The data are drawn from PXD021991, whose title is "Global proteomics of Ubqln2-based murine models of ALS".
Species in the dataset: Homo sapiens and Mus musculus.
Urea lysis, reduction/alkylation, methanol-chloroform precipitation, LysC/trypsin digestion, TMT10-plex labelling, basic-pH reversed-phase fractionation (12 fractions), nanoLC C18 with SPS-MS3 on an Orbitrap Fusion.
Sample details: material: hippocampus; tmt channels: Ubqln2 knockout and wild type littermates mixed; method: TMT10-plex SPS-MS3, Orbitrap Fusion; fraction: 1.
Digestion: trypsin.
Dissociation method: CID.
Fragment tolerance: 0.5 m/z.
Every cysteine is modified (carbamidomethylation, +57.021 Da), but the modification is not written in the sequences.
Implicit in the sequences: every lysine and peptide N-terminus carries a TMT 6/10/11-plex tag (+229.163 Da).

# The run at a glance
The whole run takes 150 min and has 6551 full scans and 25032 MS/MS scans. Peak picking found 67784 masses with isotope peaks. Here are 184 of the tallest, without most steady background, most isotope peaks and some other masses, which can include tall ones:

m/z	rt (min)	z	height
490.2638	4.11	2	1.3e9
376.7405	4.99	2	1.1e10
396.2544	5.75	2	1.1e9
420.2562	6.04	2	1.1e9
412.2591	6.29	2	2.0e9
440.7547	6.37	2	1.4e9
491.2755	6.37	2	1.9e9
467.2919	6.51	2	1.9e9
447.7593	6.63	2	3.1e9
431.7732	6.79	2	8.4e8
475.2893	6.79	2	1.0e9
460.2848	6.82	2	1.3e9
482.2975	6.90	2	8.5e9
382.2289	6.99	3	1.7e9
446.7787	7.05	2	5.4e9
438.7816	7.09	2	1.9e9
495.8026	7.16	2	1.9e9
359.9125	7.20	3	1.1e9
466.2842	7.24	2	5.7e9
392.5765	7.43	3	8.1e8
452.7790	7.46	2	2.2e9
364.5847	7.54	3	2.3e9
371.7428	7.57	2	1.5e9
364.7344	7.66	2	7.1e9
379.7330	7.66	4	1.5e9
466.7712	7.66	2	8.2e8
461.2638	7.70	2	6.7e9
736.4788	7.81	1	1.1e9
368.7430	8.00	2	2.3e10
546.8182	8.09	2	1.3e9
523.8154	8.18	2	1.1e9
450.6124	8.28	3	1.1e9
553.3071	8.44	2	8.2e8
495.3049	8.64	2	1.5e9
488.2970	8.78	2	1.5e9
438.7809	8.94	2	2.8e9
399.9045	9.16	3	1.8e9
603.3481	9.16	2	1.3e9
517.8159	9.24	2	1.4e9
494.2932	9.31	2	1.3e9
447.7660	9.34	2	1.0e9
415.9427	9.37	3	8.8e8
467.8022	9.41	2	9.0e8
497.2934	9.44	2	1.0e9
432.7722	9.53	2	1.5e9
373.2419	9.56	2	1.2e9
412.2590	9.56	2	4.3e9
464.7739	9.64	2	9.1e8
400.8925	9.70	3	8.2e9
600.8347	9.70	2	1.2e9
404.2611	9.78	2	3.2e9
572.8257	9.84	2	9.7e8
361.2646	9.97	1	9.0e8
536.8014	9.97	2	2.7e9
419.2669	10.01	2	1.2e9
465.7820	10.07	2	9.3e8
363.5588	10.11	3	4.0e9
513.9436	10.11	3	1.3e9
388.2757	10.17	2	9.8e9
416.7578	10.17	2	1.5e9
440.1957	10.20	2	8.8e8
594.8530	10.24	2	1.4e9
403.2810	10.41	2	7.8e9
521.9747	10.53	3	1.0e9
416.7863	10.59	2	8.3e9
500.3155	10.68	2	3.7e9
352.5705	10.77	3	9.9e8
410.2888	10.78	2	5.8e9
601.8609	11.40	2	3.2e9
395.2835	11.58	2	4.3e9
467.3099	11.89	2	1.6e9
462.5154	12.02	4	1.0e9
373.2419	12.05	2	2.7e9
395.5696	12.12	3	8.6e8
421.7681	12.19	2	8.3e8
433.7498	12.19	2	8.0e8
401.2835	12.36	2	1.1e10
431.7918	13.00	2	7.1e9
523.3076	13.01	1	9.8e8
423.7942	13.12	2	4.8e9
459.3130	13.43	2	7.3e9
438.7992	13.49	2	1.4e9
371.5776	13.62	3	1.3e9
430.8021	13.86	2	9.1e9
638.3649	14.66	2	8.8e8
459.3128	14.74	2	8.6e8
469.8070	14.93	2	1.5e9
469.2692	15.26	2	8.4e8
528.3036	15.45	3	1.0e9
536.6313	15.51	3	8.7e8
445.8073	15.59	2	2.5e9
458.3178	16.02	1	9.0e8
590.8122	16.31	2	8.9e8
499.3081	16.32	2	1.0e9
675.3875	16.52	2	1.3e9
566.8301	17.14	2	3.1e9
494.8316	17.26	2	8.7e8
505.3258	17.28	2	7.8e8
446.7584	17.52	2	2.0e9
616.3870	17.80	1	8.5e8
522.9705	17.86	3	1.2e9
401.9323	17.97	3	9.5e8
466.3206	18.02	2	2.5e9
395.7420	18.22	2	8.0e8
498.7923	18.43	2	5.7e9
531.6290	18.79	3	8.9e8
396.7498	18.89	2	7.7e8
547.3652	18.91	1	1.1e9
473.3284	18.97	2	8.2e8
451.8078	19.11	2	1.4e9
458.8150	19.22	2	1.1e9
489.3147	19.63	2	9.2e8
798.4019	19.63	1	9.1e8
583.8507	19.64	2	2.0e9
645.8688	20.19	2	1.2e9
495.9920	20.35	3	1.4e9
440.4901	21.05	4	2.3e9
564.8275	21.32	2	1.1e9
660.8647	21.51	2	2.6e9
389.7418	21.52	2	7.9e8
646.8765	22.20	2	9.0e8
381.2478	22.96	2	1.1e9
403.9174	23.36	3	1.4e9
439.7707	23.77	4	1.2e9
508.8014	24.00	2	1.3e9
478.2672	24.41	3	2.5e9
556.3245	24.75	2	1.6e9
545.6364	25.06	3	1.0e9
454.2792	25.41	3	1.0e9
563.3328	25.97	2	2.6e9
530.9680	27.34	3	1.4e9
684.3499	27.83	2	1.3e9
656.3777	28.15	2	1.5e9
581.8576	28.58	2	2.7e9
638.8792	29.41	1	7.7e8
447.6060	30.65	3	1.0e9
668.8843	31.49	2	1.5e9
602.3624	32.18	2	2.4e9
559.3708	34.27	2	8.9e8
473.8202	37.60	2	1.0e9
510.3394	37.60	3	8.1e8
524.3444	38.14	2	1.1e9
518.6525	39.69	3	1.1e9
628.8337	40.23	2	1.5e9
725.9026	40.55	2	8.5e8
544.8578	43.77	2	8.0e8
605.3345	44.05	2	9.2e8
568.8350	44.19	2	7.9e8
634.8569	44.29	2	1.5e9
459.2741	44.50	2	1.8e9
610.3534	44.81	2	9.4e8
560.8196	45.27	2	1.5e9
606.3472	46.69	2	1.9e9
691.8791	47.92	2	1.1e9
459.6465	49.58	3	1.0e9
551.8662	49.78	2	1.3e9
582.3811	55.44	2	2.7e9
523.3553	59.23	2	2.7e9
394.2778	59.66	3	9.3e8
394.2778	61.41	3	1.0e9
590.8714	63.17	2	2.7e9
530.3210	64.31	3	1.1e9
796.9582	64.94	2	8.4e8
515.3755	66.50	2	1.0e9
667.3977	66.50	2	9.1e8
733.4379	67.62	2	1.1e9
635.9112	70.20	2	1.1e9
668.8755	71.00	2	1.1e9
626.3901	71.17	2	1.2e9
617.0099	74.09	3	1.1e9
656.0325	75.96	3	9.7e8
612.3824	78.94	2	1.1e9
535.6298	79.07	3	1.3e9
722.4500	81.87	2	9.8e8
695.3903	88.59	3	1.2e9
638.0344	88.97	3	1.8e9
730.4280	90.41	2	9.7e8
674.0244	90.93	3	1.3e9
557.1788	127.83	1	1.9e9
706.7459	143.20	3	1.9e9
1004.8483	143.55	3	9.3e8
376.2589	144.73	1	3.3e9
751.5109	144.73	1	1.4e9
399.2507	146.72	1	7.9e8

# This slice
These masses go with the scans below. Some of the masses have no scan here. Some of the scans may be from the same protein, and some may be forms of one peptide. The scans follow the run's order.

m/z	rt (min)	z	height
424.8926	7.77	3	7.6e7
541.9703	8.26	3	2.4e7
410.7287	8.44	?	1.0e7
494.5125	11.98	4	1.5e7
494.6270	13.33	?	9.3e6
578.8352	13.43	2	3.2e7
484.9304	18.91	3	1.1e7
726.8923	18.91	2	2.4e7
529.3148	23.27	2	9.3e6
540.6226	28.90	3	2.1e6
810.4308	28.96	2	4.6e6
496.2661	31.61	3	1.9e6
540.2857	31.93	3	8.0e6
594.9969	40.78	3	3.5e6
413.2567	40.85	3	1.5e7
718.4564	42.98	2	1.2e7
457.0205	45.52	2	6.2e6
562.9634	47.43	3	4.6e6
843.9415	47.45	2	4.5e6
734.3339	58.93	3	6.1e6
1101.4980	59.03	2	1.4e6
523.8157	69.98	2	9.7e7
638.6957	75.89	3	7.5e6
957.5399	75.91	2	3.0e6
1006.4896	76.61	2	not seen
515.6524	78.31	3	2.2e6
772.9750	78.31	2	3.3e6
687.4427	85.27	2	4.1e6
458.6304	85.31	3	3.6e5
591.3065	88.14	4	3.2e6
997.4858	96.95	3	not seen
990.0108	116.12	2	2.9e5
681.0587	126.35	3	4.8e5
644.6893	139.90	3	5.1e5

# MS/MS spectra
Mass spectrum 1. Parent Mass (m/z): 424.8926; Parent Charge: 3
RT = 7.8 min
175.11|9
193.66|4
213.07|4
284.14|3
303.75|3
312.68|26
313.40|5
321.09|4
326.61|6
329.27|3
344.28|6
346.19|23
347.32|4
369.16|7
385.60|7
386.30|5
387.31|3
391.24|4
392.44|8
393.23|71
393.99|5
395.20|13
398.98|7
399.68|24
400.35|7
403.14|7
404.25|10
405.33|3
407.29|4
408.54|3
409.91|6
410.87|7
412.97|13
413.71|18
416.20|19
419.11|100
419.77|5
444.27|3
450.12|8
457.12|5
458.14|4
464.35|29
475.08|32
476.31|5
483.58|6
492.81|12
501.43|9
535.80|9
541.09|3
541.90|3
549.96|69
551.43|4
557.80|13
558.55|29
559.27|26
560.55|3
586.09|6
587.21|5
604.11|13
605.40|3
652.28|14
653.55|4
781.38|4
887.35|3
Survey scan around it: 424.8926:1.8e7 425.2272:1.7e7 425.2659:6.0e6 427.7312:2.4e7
First choice: RPWEEGNR
How sure: highly likely, 95%
Alternative assignments: nothing close
Marked peaks:
  419.11 precursor-H2O^3+
  549.96 b7^2+
  475.08 y4
  464.35 b5^2+
  399.68 b4^2+
  346.19 y3
  652.28 b3-NH3
  604.11 y5
  492.81 b6^2+
  175.11 y1
  386.30 b1
  444.27 y7^2+
  887.35 y7

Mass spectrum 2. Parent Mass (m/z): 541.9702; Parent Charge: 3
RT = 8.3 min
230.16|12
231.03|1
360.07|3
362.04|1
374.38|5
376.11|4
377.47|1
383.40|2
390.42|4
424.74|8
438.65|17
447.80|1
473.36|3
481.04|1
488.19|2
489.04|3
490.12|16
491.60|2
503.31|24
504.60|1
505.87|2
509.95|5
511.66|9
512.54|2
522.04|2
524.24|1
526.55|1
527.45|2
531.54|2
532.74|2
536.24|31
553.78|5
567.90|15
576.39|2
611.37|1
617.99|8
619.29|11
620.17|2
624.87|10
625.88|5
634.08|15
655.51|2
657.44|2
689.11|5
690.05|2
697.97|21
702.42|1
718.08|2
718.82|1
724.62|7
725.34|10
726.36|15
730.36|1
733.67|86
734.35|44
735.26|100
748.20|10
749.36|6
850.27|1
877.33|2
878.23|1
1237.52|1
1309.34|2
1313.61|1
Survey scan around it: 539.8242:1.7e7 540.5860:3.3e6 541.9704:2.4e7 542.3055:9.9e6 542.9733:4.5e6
First choice: CKEEENK
How sure: almost certain, 99%
Alternative assignments: nothing close
Marked peaks:
  536.24 precursor-H2O^3+
  503.31 b4^2+
  438.65 b3^2+
  490.12 y2
  567.90 b5^2+
  619.29 y3
  624.87 b6^2+
  748.20 y4
  617.99 y6^2+
  749.36 y4 isotope
  376.11 y1
  877.33 y5
  620.17 y3 isotope
  878.23 y5 isotope

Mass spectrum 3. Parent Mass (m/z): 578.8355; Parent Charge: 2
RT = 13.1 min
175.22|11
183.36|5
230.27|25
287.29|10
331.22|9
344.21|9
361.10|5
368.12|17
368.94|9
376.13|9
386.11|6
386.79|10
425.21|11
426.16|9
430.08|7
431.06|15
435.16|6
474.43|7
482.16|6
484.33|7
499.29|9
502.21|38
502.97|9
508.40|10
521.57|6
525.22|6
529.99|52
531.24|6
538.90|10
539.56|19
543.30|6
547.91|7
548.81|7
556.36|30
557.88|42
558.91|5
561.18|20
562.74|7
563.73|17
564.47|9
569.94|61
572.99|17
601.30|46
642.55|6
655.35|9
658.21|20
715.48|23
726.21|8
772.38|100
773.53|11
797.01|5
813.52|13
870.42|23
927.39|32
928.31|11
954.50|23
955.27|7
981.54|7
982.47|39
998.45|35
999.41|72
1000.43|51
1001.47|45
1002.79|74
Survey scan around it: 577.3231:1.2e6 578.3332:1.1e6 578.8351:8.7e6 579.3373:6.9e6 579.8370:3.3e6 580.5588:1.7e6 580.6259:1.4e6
First choice: GGSAVGGGPLR
How sure: almost certain, 99%
Alternative assignments: nothing close
Marked peaks:
  772.38 b8
  569.94 precursor-H2O^2+
  601.30 b5
  982.47 b10
  502.21 b4
  556.36 y6
  715.48 b7
  954.50 a10
  870.42 y10
  658.21 b6
  368.12 y3-NH3
  431.06 b3
  813.52 y9
  425.21 y4-NH3
  773.53 b8 isotope
  655.35 y7
  344.21 b2
  499.29 y5
  484.33 b4-H2O
  482.16 y5-NH3

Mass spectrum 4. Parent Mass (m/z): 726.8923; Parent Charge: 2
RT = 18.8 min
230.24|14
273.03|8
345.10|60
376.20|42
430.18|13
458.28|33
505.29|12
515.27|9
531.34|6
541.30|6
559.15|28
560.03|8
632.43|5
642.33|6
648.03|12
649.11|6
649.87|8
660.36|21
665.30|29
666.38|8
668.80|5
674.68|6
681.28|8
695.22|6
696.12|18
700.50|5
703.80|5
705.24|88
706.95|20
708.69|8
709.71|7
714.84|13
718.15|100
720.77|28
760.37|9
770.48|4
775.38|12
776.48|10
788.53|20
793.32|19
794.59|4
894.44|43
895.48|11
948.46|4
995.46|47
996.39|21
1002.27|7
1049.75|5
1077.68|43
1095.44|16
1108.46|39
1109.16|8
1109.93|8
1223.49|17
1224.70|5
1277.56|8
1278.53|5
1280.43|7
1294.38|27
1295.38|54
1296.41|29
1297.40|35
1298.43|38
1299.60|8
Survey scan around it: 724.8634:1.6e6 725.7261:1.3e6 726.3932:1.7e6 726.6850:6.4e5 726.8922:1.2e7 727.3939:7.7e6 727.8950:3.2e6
First choice: DLTTQCEK
How sure: almost certain, 99%
Alternative assignments: nothing close
Marked peaks:
  718.15 precursor-H2O^2+
  345.10 b1
  995.46 y6
  894.44 y5
  376.20 y1
  1108.46 y7
  458.28 b2
  665.30 y3
  559.15 b3
  996.39 y6 isotope
  660.36 b4
  788.53 b5
  793.32 y4
  430.18 a2
  505.29 y2
  775.38 y4-H2O
  895.48 y5 isotope
  760.37 a5
  666.38 y3 isotope
  560.03 b3 isotope
  531.34 a3
  541.30 b3-H2O
  642.33 b4-H2O
  632.43 a4
  948.46 b6
  770.48 b5-H2O

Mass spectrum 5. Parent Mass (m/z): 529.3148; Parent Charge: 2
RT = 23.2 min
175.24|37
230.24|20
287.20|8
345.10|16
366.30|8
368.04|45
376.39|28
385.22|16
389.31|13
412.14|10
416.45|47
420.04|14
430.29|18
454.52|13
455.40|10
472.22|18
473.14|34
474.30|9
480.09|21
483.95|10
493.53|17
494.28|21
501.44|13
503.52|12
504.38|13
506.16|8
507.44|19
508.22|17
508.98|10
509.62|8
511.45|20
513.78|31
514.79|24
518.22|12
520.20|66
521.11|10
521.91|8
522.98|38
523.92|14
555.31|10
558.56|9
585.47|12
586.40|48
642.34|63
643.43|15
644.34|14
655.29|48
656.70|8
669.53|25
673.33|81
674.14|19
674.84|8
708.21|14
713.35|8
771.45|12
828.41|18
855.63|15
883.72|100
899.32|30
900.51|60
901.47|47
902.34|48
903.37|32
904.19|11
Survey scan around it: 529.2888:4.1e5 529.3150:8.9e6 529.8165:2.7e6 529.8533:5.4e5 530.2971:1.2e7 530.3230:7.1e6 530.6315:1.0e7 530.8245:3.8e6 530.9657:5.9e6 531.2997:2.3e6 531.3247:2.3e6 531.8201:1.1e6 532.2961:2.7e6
First choice: GEGISPLR
How sure: almost certain, 99%
Alternative assignments: nothing close
Marked peaks:
  883.72 b7
  673.33 b5
  520.20 precursor-H2O^2+
  642.34 y6
  586.40 b4
  416.45 b2
  175.24 y1
  473.14 b3
  674.14 b5 isotope
  472.22 y4
  385.22 y3
  643.43 y6 isotope
  771.45 y7
  585.47 y5
  474.30 b3 isotope
  287.20 b1

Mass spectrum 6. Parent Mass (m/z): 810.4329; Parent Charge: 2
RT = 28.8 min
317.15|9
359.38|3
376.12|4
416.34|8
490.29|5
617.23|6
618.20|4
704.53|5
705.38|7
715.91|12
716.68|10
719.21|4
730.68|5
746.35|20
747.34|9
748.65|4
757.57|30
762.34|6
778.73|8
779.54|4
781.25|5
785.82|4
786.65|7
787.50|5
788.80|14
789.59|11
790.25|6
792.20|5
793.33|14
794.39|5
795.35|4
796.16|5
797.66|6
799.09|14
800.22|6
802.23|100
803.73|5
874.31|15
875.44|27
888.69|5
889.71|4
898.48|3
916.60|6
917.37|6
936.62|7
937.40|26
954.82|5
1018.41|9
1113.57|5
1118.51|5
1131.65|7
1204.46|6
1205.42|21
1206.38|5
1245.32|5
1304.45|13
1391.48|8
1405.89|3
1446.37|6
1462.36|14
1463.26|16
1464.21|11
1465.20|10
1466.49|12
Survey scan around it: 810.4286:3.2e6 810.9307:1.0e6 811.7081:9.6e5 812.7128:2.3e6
First choice: SVSNEGLTLNNSR
How sure: almost certain, 99%
Alternative assignments: nothing close
Marked peaks:
  802.23 precursor-NH3^2+
  746.35 b5
  874.31 y8
  317.15 b1
  747.34 b5 isotope
  416.34 b2
  1204.46 y11
  916.60 b7
  617.23 b4
  704.53 y6
  1113.57 b9-NH3
  490.29 y4
  376.12 y3
  898.48 b7-H2O

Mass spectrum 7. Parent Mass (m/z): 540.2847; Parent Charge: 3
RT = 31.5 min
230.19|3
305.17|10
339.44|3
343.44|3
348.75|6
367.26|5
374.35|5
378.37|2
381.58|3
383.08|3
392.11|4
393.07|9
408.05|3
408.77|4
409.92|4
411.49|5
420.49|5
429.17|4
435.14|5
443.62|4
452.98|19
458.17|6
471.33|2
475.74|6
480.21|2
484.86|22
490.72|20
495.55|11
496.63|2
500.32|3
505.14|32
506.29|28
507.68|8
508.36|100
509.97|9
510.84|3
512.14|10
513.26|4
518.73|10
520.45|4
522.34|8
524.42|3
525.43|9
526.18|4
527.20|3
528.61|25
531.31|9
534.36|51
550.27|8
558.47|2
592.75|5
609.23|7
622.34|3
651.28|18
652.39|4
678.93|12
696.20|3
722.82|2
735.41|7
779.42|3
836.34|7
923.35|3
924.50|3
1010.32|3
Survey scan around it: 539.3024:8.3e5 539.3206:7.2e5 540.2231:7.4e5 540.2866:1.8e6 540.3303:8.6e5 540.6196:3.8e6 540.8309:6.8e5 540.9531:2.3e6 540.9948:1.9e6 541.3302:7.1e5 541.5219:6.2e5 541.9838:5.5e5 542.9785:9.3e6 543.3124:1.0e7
First choice: HLESSGQTDIFR
How sure: almost certain, 99%
Alternative assignments: nothing close
Marked peaks:
  534.36 precursor-H2O^3+
  484.86 b7^2+
  651.28 y5
  305.17 b3^2+ or y2-NH3
  550.27 y4
  609.23 b3
  836.34 y7
  592.75 b9^2+
  435.14 y3
  367.26 b1
  652.39 y5 isotope
  779.42 y6
  1010.32 y9
  923.35 y8
  696.20 b4
  722.82 b11^2+
  480.21 b2

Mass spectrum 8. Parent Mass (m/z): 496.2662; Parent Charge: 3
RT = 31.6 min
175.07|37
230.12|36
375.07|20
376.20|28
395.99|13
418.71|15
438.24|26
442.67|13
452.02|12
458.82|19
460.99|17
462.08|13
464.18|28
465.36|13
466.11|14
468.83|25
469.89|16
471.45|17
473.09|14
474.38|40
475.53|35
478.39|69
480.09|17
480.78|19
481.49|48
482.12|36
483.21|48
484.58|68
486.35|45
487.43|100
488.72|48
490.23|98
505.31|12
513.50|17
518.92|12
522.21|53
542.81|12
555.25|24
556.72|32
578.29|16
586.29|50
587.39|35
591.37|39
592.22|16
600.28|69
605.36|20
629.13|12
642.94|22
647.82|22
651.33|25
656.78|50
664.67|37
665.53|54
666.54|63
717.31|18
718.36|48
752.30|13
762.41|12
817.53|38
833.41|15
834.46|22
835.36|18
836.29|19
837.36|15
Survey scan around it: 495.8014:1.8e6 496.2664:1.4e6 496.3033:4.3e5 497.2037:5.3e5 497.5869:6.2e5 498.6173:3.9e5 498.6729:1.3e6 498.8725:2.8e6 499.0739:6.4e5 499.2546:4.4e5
First choice: REGYTEFSLR
How sure: almost certain, 99%
Alternative assignments: nothing close
Marked peaks:
  490.23 precursor-H2O^3+
  600.28 b8^2+
  522.21 y4
  656.78 b9^2+
  483.21 b6^2+
  175.07 y1
  556.72 b7^2+
  651.33 y5
  555.25 b3-NH3
  375.07 y3
  836.29 b5
  717.31 b4-H2O
  418.71 b5^2+
  752.30 y6
  505.31 y4-NH3

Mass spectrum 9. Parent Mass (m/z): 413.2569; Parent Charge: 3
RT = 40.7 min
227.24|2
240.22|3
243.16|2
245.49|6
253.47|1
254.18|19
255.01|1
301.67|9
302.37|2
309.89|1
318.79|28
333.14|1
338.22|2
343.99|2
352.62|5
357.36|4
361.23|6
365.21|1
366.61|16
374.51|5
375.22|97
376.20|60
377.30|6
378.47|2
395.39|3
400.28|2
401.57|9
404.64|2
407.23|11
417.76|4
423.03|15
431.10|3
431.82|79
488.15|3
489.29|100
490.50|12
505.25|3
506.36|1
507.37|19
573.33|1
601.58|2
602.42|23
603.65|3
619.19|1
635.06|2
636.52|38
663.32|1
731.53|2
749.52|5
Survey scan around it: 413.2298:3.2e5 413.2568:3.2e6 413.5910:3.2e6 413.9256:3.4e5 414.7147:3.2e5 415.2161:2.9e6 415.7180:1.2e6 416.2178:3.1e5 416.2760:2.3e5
First choice: FGSDIIK
How sure: about even, 60%
Alternative assignments: something unlisted, about even, 40%
Marked peaks:
  489.29 y2
  375.22 b5^2+
  636.52 b4
  318.79 b4^2+
  602.42 y3
  366.61 b5-H2O^2+ or b5-NH3^2+
  423.03 b6-H2O^2+ or y6-NH3^2+
  407.23 precursor-H2O^3+
  301.67 y3^2+
  245.49 y2^2+
  749.52 b5

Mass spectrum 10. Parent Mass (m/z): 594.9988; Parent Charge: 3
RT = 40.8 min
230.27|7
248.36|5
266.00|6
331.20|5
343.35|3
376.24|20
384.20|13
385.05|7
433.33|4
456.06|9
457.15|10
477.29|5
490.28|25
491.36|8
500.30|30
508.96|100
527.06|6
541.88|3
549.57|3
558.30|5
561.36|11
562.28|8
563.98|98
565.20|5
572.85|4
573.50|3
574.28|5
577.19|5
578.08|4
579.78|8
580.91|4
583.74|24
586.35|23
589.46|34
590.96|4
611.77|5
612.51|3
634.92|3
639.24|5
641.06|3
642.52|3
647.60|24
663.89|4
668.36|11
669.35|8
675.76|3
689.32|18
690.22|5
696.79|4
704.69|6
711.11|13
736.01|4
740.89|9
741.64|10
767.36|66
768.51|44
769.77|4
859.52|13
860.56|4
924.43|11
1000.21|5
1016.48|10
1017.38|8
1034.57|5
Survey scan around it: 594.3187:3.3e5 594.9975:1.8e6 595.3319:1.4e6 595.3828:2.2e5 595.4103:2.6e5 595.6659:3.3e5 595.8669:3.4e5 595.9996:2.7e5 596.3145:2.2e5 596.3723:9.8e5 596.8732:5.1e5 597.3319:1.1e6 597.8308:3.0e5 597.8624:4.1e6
First choice: NIPNVPENDANK
How sure: highly likely, 95%
Alternative assignments: nothing close
Marked peaks:
  508.96 y7^2+
  767.36 b5
  490.28 y2
  647.60 b10^2+
  376.24 y1
  384.20 b5^2+
  668.36 b4
  561.36 y3
  457.15 b2
  1016.48 y7
  1017.38 y7 isotope
  491.36 y2 isotope
  611.77 b9^2+
  558.30 y8^2+
  663.89 y10^2+

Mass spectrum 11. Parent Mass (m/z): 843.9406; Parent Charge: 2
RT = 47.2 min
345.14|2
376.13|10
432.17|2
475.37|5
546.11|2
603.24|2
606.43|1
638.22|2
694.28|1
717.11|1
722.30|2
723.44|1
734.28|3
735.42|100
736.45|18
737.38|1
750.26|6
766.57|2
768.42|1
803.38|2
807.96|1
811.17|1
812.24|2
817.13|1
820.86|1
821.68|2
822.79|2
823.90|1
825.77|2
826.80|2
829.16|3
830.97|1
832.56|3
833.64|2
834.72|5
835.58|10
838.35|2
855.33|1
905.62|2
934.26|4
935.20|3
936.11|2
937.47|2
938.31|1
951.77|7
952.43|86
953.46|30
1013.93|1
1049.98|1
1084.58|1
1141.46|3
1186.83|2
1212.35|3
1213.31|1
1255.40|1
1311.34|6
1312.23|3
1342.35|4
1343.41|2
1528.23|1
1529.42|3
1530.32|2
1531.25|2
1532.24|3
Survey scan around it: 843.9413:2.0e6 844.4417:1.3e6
First choice: DSNGFSDPYVK
How sure: almost certain, 99%
Alternative assignments: nothing close
Marked peaks:
  735.42 y4
  952.43 b7
  953.46 b7 isotope
  736.45 y4 isotope
  376.13 y1
  1311.34 b10
  750.26 b5
  475.37 y2
  934.26 b7-H2O
  1312.23 b10 isotope
  1212.35 b9
  1141.46 y8
  832.56 y5-H2O
  937.47 y6
  345.14 b1
  722.30 a5
  546.11 b3
  833.64 y5-H2O isotope
  938.31 y6 isotope
  1213.31 b9 isotope

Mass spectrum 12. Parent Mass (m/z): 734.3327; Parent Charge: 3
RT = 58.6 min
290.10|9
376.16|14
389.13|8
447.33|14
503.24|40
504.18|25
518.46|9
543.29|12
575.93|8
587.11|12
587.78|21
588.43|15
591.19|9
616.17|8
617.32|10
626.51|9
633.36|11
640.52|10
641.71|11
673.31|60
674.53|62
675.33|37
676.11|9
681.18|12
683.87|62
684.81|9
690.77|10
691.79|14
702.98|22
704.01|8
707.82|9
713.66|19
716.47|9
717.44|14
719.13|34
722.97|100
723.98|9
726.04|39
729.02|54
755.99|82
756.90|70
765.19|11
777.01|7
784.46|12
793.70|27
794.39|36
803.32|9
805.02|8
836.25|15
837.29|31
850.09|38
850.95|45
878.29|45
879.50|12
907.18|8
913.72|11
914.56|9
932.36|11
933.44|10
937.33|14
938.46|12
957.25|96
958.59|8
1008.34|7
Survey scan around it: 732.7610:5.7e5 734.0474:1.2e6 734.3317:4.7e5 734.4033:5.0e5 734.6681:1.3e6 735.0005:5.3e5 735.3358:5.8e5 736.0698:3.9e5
First choice: CSYYETCATYGLNVDR
How sure: highly likely, 90%
Alternative assignments: nothing close
Marked peaks:
  755.99 b10-H2O^2+
  674.53 b9-H2O^2+
  673.31 y6
  503.24 y4
  850.09 b12^2+
  836.25 y7
  937.33 y8
  784.46 b11-H2O^2+
  932.36 b5
  290.10 y2
  803.32 b4
  907.18 b13^2+
  575.93 y10-H2O^2+
  616.17 y5
  389.13 y3
  1008.34 y9

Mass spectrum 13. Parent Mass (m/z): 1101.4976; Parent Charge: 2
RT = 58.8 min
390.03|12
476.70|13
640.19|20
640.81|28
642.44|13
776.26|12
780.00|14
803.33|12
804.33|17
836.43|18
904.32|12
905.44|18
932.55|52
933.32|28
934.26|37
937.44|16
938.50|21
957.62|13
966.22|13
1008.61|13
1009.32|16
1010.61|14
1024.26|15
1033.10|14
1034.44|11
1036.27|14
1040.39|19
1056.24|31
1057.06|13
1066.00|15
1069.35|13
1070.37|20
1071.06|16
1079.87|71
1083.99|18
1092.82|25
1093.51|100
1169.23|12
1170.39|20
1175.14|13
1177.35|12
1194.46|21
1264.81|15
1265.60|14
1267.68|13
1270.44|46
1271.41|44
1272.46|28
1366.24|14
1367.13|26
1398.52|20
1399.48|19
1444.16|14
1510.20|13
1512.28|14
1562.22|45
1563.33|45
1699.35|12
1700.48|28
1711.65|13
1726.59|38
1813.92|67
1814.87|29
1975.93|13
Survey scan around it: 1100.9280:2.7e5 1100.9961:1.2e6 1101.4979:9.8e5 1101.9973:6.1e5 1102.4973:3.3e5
First choice: CSYYETCATYGLNVDR selected as M+1
How sure: more likely than not, 70%
Alternative assignments: CSYYETCATYGLN(+0.98)VDR, less likely, 20%; something unlisted, less likely, 10%
Marked peaks for the first candidate:
  932.55 b5
  1398.52 y12
  640.19 b3
  1399.48 y12 isotope
  836.43 y7
  937.44 y8
  1008.61 y9
  390.03 b1
  904.32 a5
  803.33 b4

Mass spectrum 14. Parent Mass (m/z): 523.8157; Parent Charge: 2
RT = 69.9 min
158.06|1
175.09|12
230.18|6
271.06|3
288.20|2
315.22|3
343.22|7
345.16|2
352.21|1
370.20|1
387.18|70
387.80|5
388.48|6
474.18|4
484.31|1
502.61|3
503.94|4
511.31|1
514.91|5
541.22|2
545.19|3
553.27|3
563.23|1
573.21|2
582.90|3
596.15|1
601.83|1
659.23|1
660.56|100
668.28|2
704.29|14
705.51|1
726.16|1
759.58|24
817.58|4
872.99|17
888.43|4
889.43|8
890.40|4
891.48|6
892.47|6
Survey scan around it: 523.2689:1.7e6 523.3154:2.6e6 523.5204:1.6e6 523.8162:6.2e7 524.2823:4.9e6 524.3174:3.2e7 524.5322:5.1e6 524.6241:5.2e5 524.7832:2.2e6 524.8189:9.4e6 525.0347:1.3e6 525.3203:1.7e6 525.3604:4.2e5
First choice: LMADVLR
How sure: almost certain, 99%
Alternative assignments: nothing close
Marked peaks:
  660.56 b4
  387.18 y3
  759.58 b5
  704.29 y6
  175.09 y1
  343.22 b1
  514.91 precursor-H2O^2+
  474.18 b2
  271.06 y2-NH3
  315.22 a1
  545.19 b3
  573.21 y5
  288.20 y2

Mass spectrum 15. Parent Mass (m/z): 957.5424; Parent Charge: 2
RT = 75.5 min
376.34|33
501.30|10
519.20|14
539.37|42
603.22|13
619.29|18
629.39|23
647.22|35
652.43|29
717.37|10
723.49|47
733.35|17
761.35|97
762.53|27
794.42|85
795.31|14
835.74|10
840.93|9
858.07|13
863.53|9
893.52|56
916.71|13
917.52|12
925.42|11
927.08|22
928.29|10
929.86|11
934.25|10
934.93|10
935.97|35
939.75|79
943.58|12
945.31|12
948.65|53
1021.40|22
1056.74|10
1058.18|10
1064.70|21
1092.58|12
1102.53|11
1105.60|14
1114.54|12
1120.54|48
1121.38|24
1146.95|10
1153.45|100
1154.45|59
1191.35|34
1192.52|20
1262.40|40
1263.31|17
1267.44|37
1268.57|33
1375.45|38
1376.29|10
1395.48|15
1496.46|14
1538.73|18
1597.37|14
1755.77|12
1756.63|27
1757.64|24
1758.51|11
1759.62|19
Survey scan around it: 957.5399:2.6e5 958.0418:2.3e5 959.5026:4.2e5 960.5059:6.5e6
First choice: STTQNPYVAALYK
How sure: almost certain, 99%
Alternative assignments: nothing close
Marked peaks:
  1153.45 y8
  761.35 b5
  794.42 y5
  1154.45 y8 isotope
  893.52 y6
  948.65 precursor-H2O^2+
  1120.54 b8
  723.49 y4
  539.37 y2
  1262.40 b10
  1375.45 b11
  1267.44 y9
  647.22 b4
  1191.35 b9
  1268.57 y9 isotope
  376.34 y1
  652.43 y3
  762.53 b5 isotope
  1121.38 b8 isotope
  629.39 b4-H2O
  1021.40 b7
  1192.52 b9 isotope
  1538.73 b12
  619.29 a4
  733.35 a5
  1263.31 b10 isotope
  1395.48 y10
  519.20 b3
  795.31 y5 isotope
  1092.58 a8
  1102.53 b8-H2O
  501.30 b3-H2O
  1056.74 y7
  1376.29 b11 isotope

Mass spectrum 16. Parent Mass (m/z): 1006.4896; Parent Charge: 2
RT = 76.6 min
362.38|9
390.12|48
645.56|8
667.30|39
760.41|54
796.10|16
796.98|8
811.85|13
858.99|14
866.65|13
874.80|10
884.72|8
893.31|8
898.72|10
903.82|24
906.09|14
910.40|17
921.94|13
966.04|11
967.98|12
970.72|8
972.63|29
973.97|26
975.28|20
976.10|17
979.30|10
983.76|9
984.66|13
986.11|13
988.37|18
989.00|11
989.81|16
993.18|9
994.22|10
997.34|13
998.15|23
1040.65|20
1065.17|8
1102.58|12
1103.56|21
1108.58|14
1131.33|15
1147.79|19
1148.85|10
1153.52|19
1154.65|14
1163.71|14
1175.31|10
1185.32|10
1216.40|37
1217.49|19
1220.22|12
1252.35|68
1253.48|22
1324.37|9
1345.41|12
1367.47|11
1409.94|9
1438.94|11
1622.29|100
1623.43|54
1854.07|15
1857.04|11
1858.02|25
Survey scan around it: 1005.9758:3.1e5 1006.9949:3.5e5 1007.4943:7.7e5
First choice: CPGTDVIMIESANYGR
How sure: almost certain, 99%
Alternative assignments: nothing close
Marked peaks:
  1252.35 y11
  760.41 b5
  390.12 b1
  667.30 y6
  1216.40 b9
  972.63 b7
  1253.48 y11 isotope
  1103.56 b8
  1040.65 y9
  1217.49 b9 isotope
  1153.52 y10
  796.10 y7
  1154.65 y10 isotope
  811.85 y15^2+
  997.34 precursor-H2O^2+
  1367.47 y12
  796.98 y7 isotope

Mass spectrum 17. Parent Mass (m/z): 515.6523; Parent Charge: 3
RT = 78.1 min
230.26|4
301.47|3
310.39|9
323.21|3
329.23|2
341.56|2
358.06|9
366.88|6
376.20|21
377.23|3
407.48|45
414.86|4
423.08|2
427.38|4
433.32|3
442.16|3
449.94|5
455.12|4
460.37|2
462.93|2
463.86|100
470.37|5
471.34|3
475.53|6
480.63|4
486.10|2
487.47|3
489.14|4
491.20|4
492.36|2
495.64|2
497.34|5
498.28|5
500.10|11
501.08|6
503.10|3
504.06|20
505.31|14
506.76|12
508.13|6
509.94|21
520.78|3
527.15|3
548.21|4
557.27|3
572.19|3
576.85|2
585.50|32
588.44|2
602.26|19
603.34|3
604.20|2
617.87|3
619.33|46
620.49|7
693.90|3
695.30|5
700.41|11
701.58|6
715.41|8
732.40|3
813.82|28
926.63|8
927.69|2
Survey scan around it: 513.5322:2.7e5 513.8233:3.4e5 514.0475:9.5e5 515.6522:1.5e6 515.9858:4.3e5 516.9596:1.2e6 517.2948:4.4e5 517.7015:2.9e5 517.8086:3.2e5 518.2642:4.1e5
First choice: QLTQLINEK
How sure: highly likely, 90%
Alternative assignments: IYLLPDPQK, less likely, 5%
Marked peaks for the first candidate:
  463.86 b6^2+
  619.33 y3
  407.48 b5^2+
  585.50 b8^2+
  376.20 y1
  509.94 precursor-H2O^3+
  602.26 y3-NH3
  505.31 y2
  700.41 b4
  310.39 y3^2+
  926.63 b6
  620.49 y3 isotope
  366.88 y4^2+
  701.58 b4 isotope
  603.34 y3-NH3 isotope
  377.23 y1 isotope
  732.40 y4
  927.69 b6 isotope

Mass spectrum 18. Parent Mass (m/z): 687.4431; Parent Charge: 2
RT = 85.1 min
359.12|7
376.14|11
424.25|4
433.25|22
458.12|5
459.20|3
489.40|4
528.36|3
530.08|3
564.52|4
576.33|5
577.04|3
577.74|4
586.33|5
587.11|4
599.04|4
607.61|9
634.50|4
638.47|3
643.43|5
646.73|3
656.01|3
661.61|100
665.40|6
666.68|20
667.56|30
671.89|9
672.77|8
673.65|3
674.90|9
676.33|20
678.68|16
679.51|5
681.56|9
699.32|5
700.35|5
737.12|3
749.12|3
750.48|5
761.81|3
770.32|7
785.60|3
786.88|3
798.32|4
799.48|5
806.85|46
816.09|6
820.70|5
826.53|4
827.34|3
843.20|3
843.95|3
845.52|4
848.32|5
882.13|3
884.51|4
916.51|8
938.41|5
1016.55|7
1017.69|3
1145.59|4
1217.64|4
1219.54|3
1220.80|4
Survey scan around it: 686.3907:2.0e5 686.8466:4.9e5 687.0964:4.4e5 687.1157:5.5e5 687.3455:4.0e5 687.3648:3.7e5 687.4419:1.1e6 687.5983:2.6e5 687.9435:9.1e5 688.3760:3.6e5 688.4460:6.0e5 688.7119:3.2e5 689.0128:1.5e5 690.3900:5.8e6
First choice: EVAGLVSLK
How sure: highly likely, 90%
Alternative assignments: nothing close
Marked peaks:
  678.68 precursor-H2O^2+
  376.14 y1
  681.56 b5-H2O
  916.51 y7
  699.32 b5
  576.33 y3
  458.12 b2
  586.33 b4
  845.52 y6
  798.32 b6
  489.40 y2

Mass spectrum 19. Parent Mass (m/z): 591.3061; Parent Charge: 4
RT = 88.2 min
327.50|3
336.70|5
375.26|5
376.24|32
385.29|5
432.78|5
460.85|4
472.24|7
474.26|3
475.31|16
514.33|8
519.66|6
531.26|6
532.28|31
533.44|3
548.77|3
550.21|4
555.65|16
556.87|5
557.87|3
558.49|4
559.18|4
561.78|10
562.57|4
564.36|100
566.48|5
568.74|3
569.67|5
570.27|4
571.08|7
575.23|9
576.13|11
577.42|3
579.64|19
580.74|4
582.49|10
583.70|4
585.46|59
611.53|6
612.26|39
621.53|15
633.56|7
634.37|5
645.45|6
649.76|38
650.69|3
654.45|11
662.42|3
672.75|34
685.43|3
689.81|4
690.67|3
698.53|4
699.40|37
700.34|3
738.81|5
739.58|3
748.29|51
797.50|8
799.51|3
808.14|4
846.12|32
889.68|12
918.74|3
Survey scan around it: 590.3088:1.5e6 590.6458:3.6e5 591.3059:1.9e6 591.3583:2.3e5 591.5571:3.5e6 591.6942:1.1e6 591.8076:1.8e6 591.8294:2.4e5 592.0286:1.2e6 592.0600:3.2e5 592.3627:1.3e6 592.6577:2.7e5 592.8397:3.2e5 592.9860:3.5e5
First choice: EILSPVDIIDRN(+0.98)NHHNM(+15.99)V
How sure: about even, 40%
Alternative assignments: EILSPVDIIDRNN(+0.98)HHNM(+15.99)V, less likely, 35%; EILSPVDIIDRNNHHN(+0.98)M(+15.99)V, less likely, 20%
Marked peaks for the first candidate:
  564.36 y14^3+
  585.46 b3
  748.29 y12^2+
  846.12 y14^2+
  532.28 y13^3+
  889.68 y15^2+
  797.50 y13^2+
  472.24 b2

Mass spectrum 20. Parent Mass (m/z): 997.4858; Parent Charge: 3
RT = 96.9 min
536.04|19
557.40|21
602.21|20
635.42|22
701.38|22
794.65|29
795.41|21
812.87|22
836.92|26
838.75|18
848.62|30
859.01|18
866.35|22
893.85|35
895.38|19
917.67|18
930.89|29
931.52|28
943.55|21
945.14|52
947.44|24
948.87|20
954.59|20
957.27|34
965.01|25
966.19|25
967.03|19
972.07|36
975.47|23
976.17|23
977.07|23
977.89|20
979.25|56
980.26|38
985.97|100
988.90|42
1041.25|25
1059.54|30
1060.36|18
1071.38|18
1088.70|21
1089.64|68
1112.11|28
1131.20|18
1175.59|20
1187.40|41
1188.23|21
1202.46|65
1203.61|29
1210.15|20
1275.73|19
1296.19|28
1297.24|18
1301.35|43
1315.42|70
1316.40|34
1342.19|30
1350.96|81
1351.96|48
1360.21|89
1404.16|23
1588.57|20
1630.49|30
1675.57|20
First choice: LTLSGSDSVILGDTTNGANDEEDGQPR
How sure: highly likely, 90%
Alternative assignments: nothing close
Marked peaks:
  1360.21 b25^2+
  1350.96 b25-H2O^2+
  1315.42 b11 or y26-H2O^2+
  1089.64 b9
  1202.46 b10
  945.14 y8
  1301.35 y12
  1187.40 y11
  957.27 b18-H2O^2+
  1059.54 y9
  1203.61 b10 isotope
  930.89 b17^2+
  794.65 b14^2+
  1296.19 b24^2+
  1041.25 y9-H2O
  701.38 b5 or y6
  557.40 b3
  1188.23 y11 isotope
  1210.15 b22^2+
  1588.57 b14
  1675.57 y16
  1060.36 y9 isotope
  1071.38 b9-H2O
  838.75 y16^2+

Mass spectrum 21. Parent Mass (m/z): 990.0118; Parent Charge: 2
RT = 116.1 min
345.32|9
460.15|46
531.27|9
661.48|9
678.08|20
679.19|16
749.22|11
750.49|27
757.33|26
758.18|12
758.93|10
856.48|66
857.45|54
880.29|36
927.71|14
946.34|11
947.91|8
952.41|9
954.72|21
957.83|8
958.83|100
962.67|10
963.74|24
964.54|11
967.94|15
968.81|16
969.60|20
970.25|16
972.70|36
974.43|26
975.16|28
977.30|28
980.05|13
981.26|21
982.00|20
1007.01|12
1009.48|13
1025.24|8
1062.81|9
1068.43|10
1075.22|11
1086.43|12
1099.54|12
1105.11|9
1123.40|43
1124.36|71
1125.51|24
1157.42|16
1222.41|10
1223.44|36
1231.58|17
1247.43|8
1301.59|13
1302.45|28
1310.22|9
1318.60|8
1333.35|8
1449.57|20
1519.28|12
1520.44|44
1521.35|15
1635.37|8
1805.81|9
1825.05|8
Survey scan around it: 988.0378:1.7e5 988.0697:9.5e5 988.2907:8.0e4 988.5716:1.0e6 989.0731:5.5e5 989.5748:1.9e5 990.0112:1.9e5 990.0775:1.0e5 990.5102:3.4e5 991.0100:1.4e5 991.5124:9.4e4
First choice: DDAFAMQDVPLSSVVR
How sure: almost certain, 99%
Alternative assignments: nothing close
Marked peaks:
  856.48 y8
  460.15 y4 or b2
  1123.40 b8
  880.29 b6
  1302.45 b10-NH3
  757.33 y7
  1301.59 y12
  758.18 y7 isotope
  1099.54 y10
  749.22 b5
  1222.41 b9
  531.27 b3

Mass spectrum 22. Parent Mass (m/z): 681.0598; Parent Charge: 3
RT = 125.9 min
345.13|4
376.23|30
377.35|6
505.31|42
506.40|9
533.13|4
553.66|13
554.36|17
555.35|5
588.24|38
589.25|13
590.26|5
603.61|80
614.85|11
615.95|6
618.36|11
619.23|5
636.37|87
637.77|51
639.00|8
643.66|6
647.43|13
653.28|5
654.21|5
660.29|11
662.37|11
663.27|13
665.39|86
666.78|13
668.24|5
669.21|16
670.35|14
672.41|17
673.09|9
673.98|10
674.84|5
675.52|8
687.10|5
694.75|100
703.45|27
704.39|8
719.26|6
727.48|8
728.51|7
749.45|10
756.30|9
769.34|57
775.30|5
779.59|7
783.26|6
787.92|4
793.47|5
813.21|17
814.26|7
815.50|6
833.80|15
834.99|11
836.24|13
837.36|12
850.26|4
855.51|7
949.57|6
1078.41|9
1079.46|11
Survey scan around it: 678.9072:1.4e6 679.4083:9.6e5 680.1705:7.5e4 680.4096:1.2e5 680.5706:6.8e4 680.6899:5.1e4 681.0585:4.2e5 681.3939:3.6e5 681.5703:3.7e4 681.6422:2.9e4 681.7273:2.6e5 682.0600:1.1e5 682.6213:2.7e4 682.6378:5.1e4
First choice: CVVPAGPPVVSIMEK
How sure: almost certain, 99%
Alternative assignments: nothing close
Marked peaks:
  636.37 y3
  603.61 b10^2+
  769.34 b13^2+
  637.77 b11-H2O^2+
  505.31 y2
  588.24 b3
  376.23 y1
  703.45 b12^2+
  813.21 b6
  833.80 b14^2+
  589.25 b3 isotope
  553.66 b9^2+
  836.24 y5
  614.85 y9^2+
  618.36 y3-H2O
  749.45 y4
  506.40 y2 isotope
  756.30 b5
  727.48 y12^2+
  814.26 b6 isotope
  377.35 y1 isotope

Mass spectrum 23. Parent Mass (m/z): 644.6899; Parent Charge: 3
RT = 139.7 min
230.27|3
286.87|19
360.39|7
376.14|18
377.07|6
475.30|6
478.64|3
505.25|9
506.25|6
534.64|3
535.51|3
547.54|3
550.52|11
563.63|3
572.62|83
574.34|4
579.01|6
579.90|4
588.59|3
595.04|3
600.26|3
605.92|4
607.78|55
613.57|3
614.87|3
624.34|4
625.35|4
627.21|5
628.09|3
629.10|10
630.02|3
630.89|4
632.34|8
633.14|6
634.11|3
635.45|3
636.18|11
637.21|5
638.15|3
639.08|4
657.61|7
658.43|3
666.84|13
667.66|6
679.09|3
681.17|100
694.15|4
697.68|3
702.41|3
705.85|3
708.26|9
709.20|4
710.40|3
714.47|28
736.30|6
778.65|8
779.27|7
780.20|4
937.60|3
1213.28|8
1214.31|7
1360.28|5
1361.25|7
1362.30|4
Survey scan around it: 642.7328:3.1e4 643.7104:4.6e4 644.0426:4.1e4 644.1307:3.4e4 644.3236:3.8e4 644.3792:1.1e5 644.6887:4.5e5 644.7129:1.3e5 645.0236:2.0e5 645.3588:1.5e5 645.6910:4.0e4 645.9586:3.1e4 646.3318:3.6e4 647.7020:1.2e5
First choice: YPFAPMYGGFPVK
How sure: highly likely, 95%
Alternative assignments: nothing close
Marked peaks:
  681.17 b10^2+
  572.62 y3
  607.78 b9^2+
  286.87 y3^2+
  376.14 y1
  550.52 b7^2+
  708.26 b4
  778.65 b12^2+
  377.07 y1 isotope
  475.30 y2
  709.20 b4 isotope
  702.41 y4-NH3

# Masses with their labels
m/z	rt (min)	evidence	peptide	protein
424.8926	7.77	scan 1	RPWEEGNR	Itpka
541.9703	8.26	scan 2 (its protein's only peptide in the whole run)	CKEEENK	Hmgn5 (or a close relative) (rests on one peptide)
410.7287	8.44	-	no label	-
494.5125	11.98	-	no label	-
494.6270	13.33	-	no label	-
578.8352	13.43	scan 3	GGSAVGGGPLR	Syt3
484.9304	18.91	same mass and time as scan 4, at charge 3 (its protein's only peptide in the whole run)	DLTTQCEK	Yjefn3 (rests on one peptide)
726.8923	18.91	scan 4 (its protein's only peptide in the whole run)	DLTTQCEK	Yjefn3 (rests on one peptide)
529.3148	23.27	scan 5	GEGISPLR	Camsap2
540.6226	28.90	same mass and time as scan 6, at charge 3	SVSNEGLTLNNSR	Camsap2
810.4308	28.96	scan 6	SVSNEGLTLNNSR	Camsap2
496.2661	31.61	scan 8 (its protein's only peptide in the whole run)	REGYTEFSLR	Spon1 (rests on one peptide)
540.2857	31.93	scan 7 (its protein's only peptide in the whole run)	HLESSGQTDIFR	Vipas39 (rests on one peptide)
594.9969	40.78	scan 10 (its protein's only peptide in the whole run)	NIPNVPENDANK	Golm2 (rests on one peptide)
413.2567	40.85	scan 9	FGSDIIK (uncertain)	-
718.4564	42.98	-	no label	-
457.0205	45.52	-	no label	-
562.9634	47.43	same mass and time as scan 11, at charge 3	DSNGFSDPYVK	Syt3
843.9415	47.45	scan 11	DSNGFSDPYVK	Syt3
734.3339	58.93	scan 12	CSYYETCATYGLNVDR	Agap2
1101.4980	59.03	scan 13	CSYYETCATYGLNVDR selected as M+1 (uncertain)	Agap2
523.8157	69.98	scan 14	LMADVLR	Itpka
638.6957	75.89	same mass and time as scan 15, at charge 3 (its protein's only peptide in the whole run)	STTQNPYVAALYK	Plpp3 (rests on one peptide)
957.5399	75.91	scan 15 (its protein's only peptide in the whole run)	STTQNPYVAALYK	Plpp3 (rests on one peptide)
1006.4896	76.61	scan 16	CPGTDVIMIESANYGR	Adgrl3
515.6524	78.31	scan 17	QLTQLINEK	-
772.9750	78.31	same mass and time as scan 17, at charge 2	QLTQLINEK	-
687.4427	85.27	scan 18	EVAGLVSLK	Mrpl11
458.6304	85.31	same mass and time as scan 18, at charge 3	EVAGLVSLK	Mrpl11
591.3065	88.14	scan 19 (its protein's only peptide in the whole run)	EILSPVDIIDRN(+0.98)NHHNM(+15.99)V (site uncertain)	Plpp3 (rests on one peptide)
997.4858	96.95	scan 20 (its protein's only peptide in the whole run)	LTLSGSDSVILGDTTNGANDEEDGQPR	Serinc3 (rests on one peptide)
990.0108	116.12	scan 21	DDAFAMQDVPLSSVVR	Mrpl11
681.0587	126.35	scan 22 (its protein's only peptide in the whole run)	CVVPAGPPVVSIMEK	Sbf2 (rests on one peptide)
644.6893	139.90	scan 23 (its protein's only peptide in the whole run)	YPFAPMYGGFPVK	Tmem68 (rests on one peptide)

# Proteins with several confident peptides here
- Scans 1 and 14: 2 peptides of Inositol-trisphosphate 3-kinase A (Itpka, Q8R071). These scans cover residues 220-226 and 431-438 of its 459 residues.
- Scans 3 and 11: 2 peptides of Synaptotagmin-3 (Syt3, O35681). These scans cover residues 88-98 and 327-337 of its 587 residues.
- Scans 5 and 6: 2 peptides of Calmodulin-regulated spectrin-associated protein 2 (Camsap2, Q8C1B1). These scans cover residues 437-449 and 780-787 of its 1461 residues.
- Scans 15 and 19: 2 peptides of Phospholipid phosphatase 3 (Plpp3, Q99JY8). These scans cover residues 117-129 and 295-312 of its 312 residues.
- Scans 18 and 21: 2 peptides of Large ribosomal subunit protein uL11m (Mrpl11, Q9CQF0). These scans cover residues 107-115 and 127-142 of its 192 residues.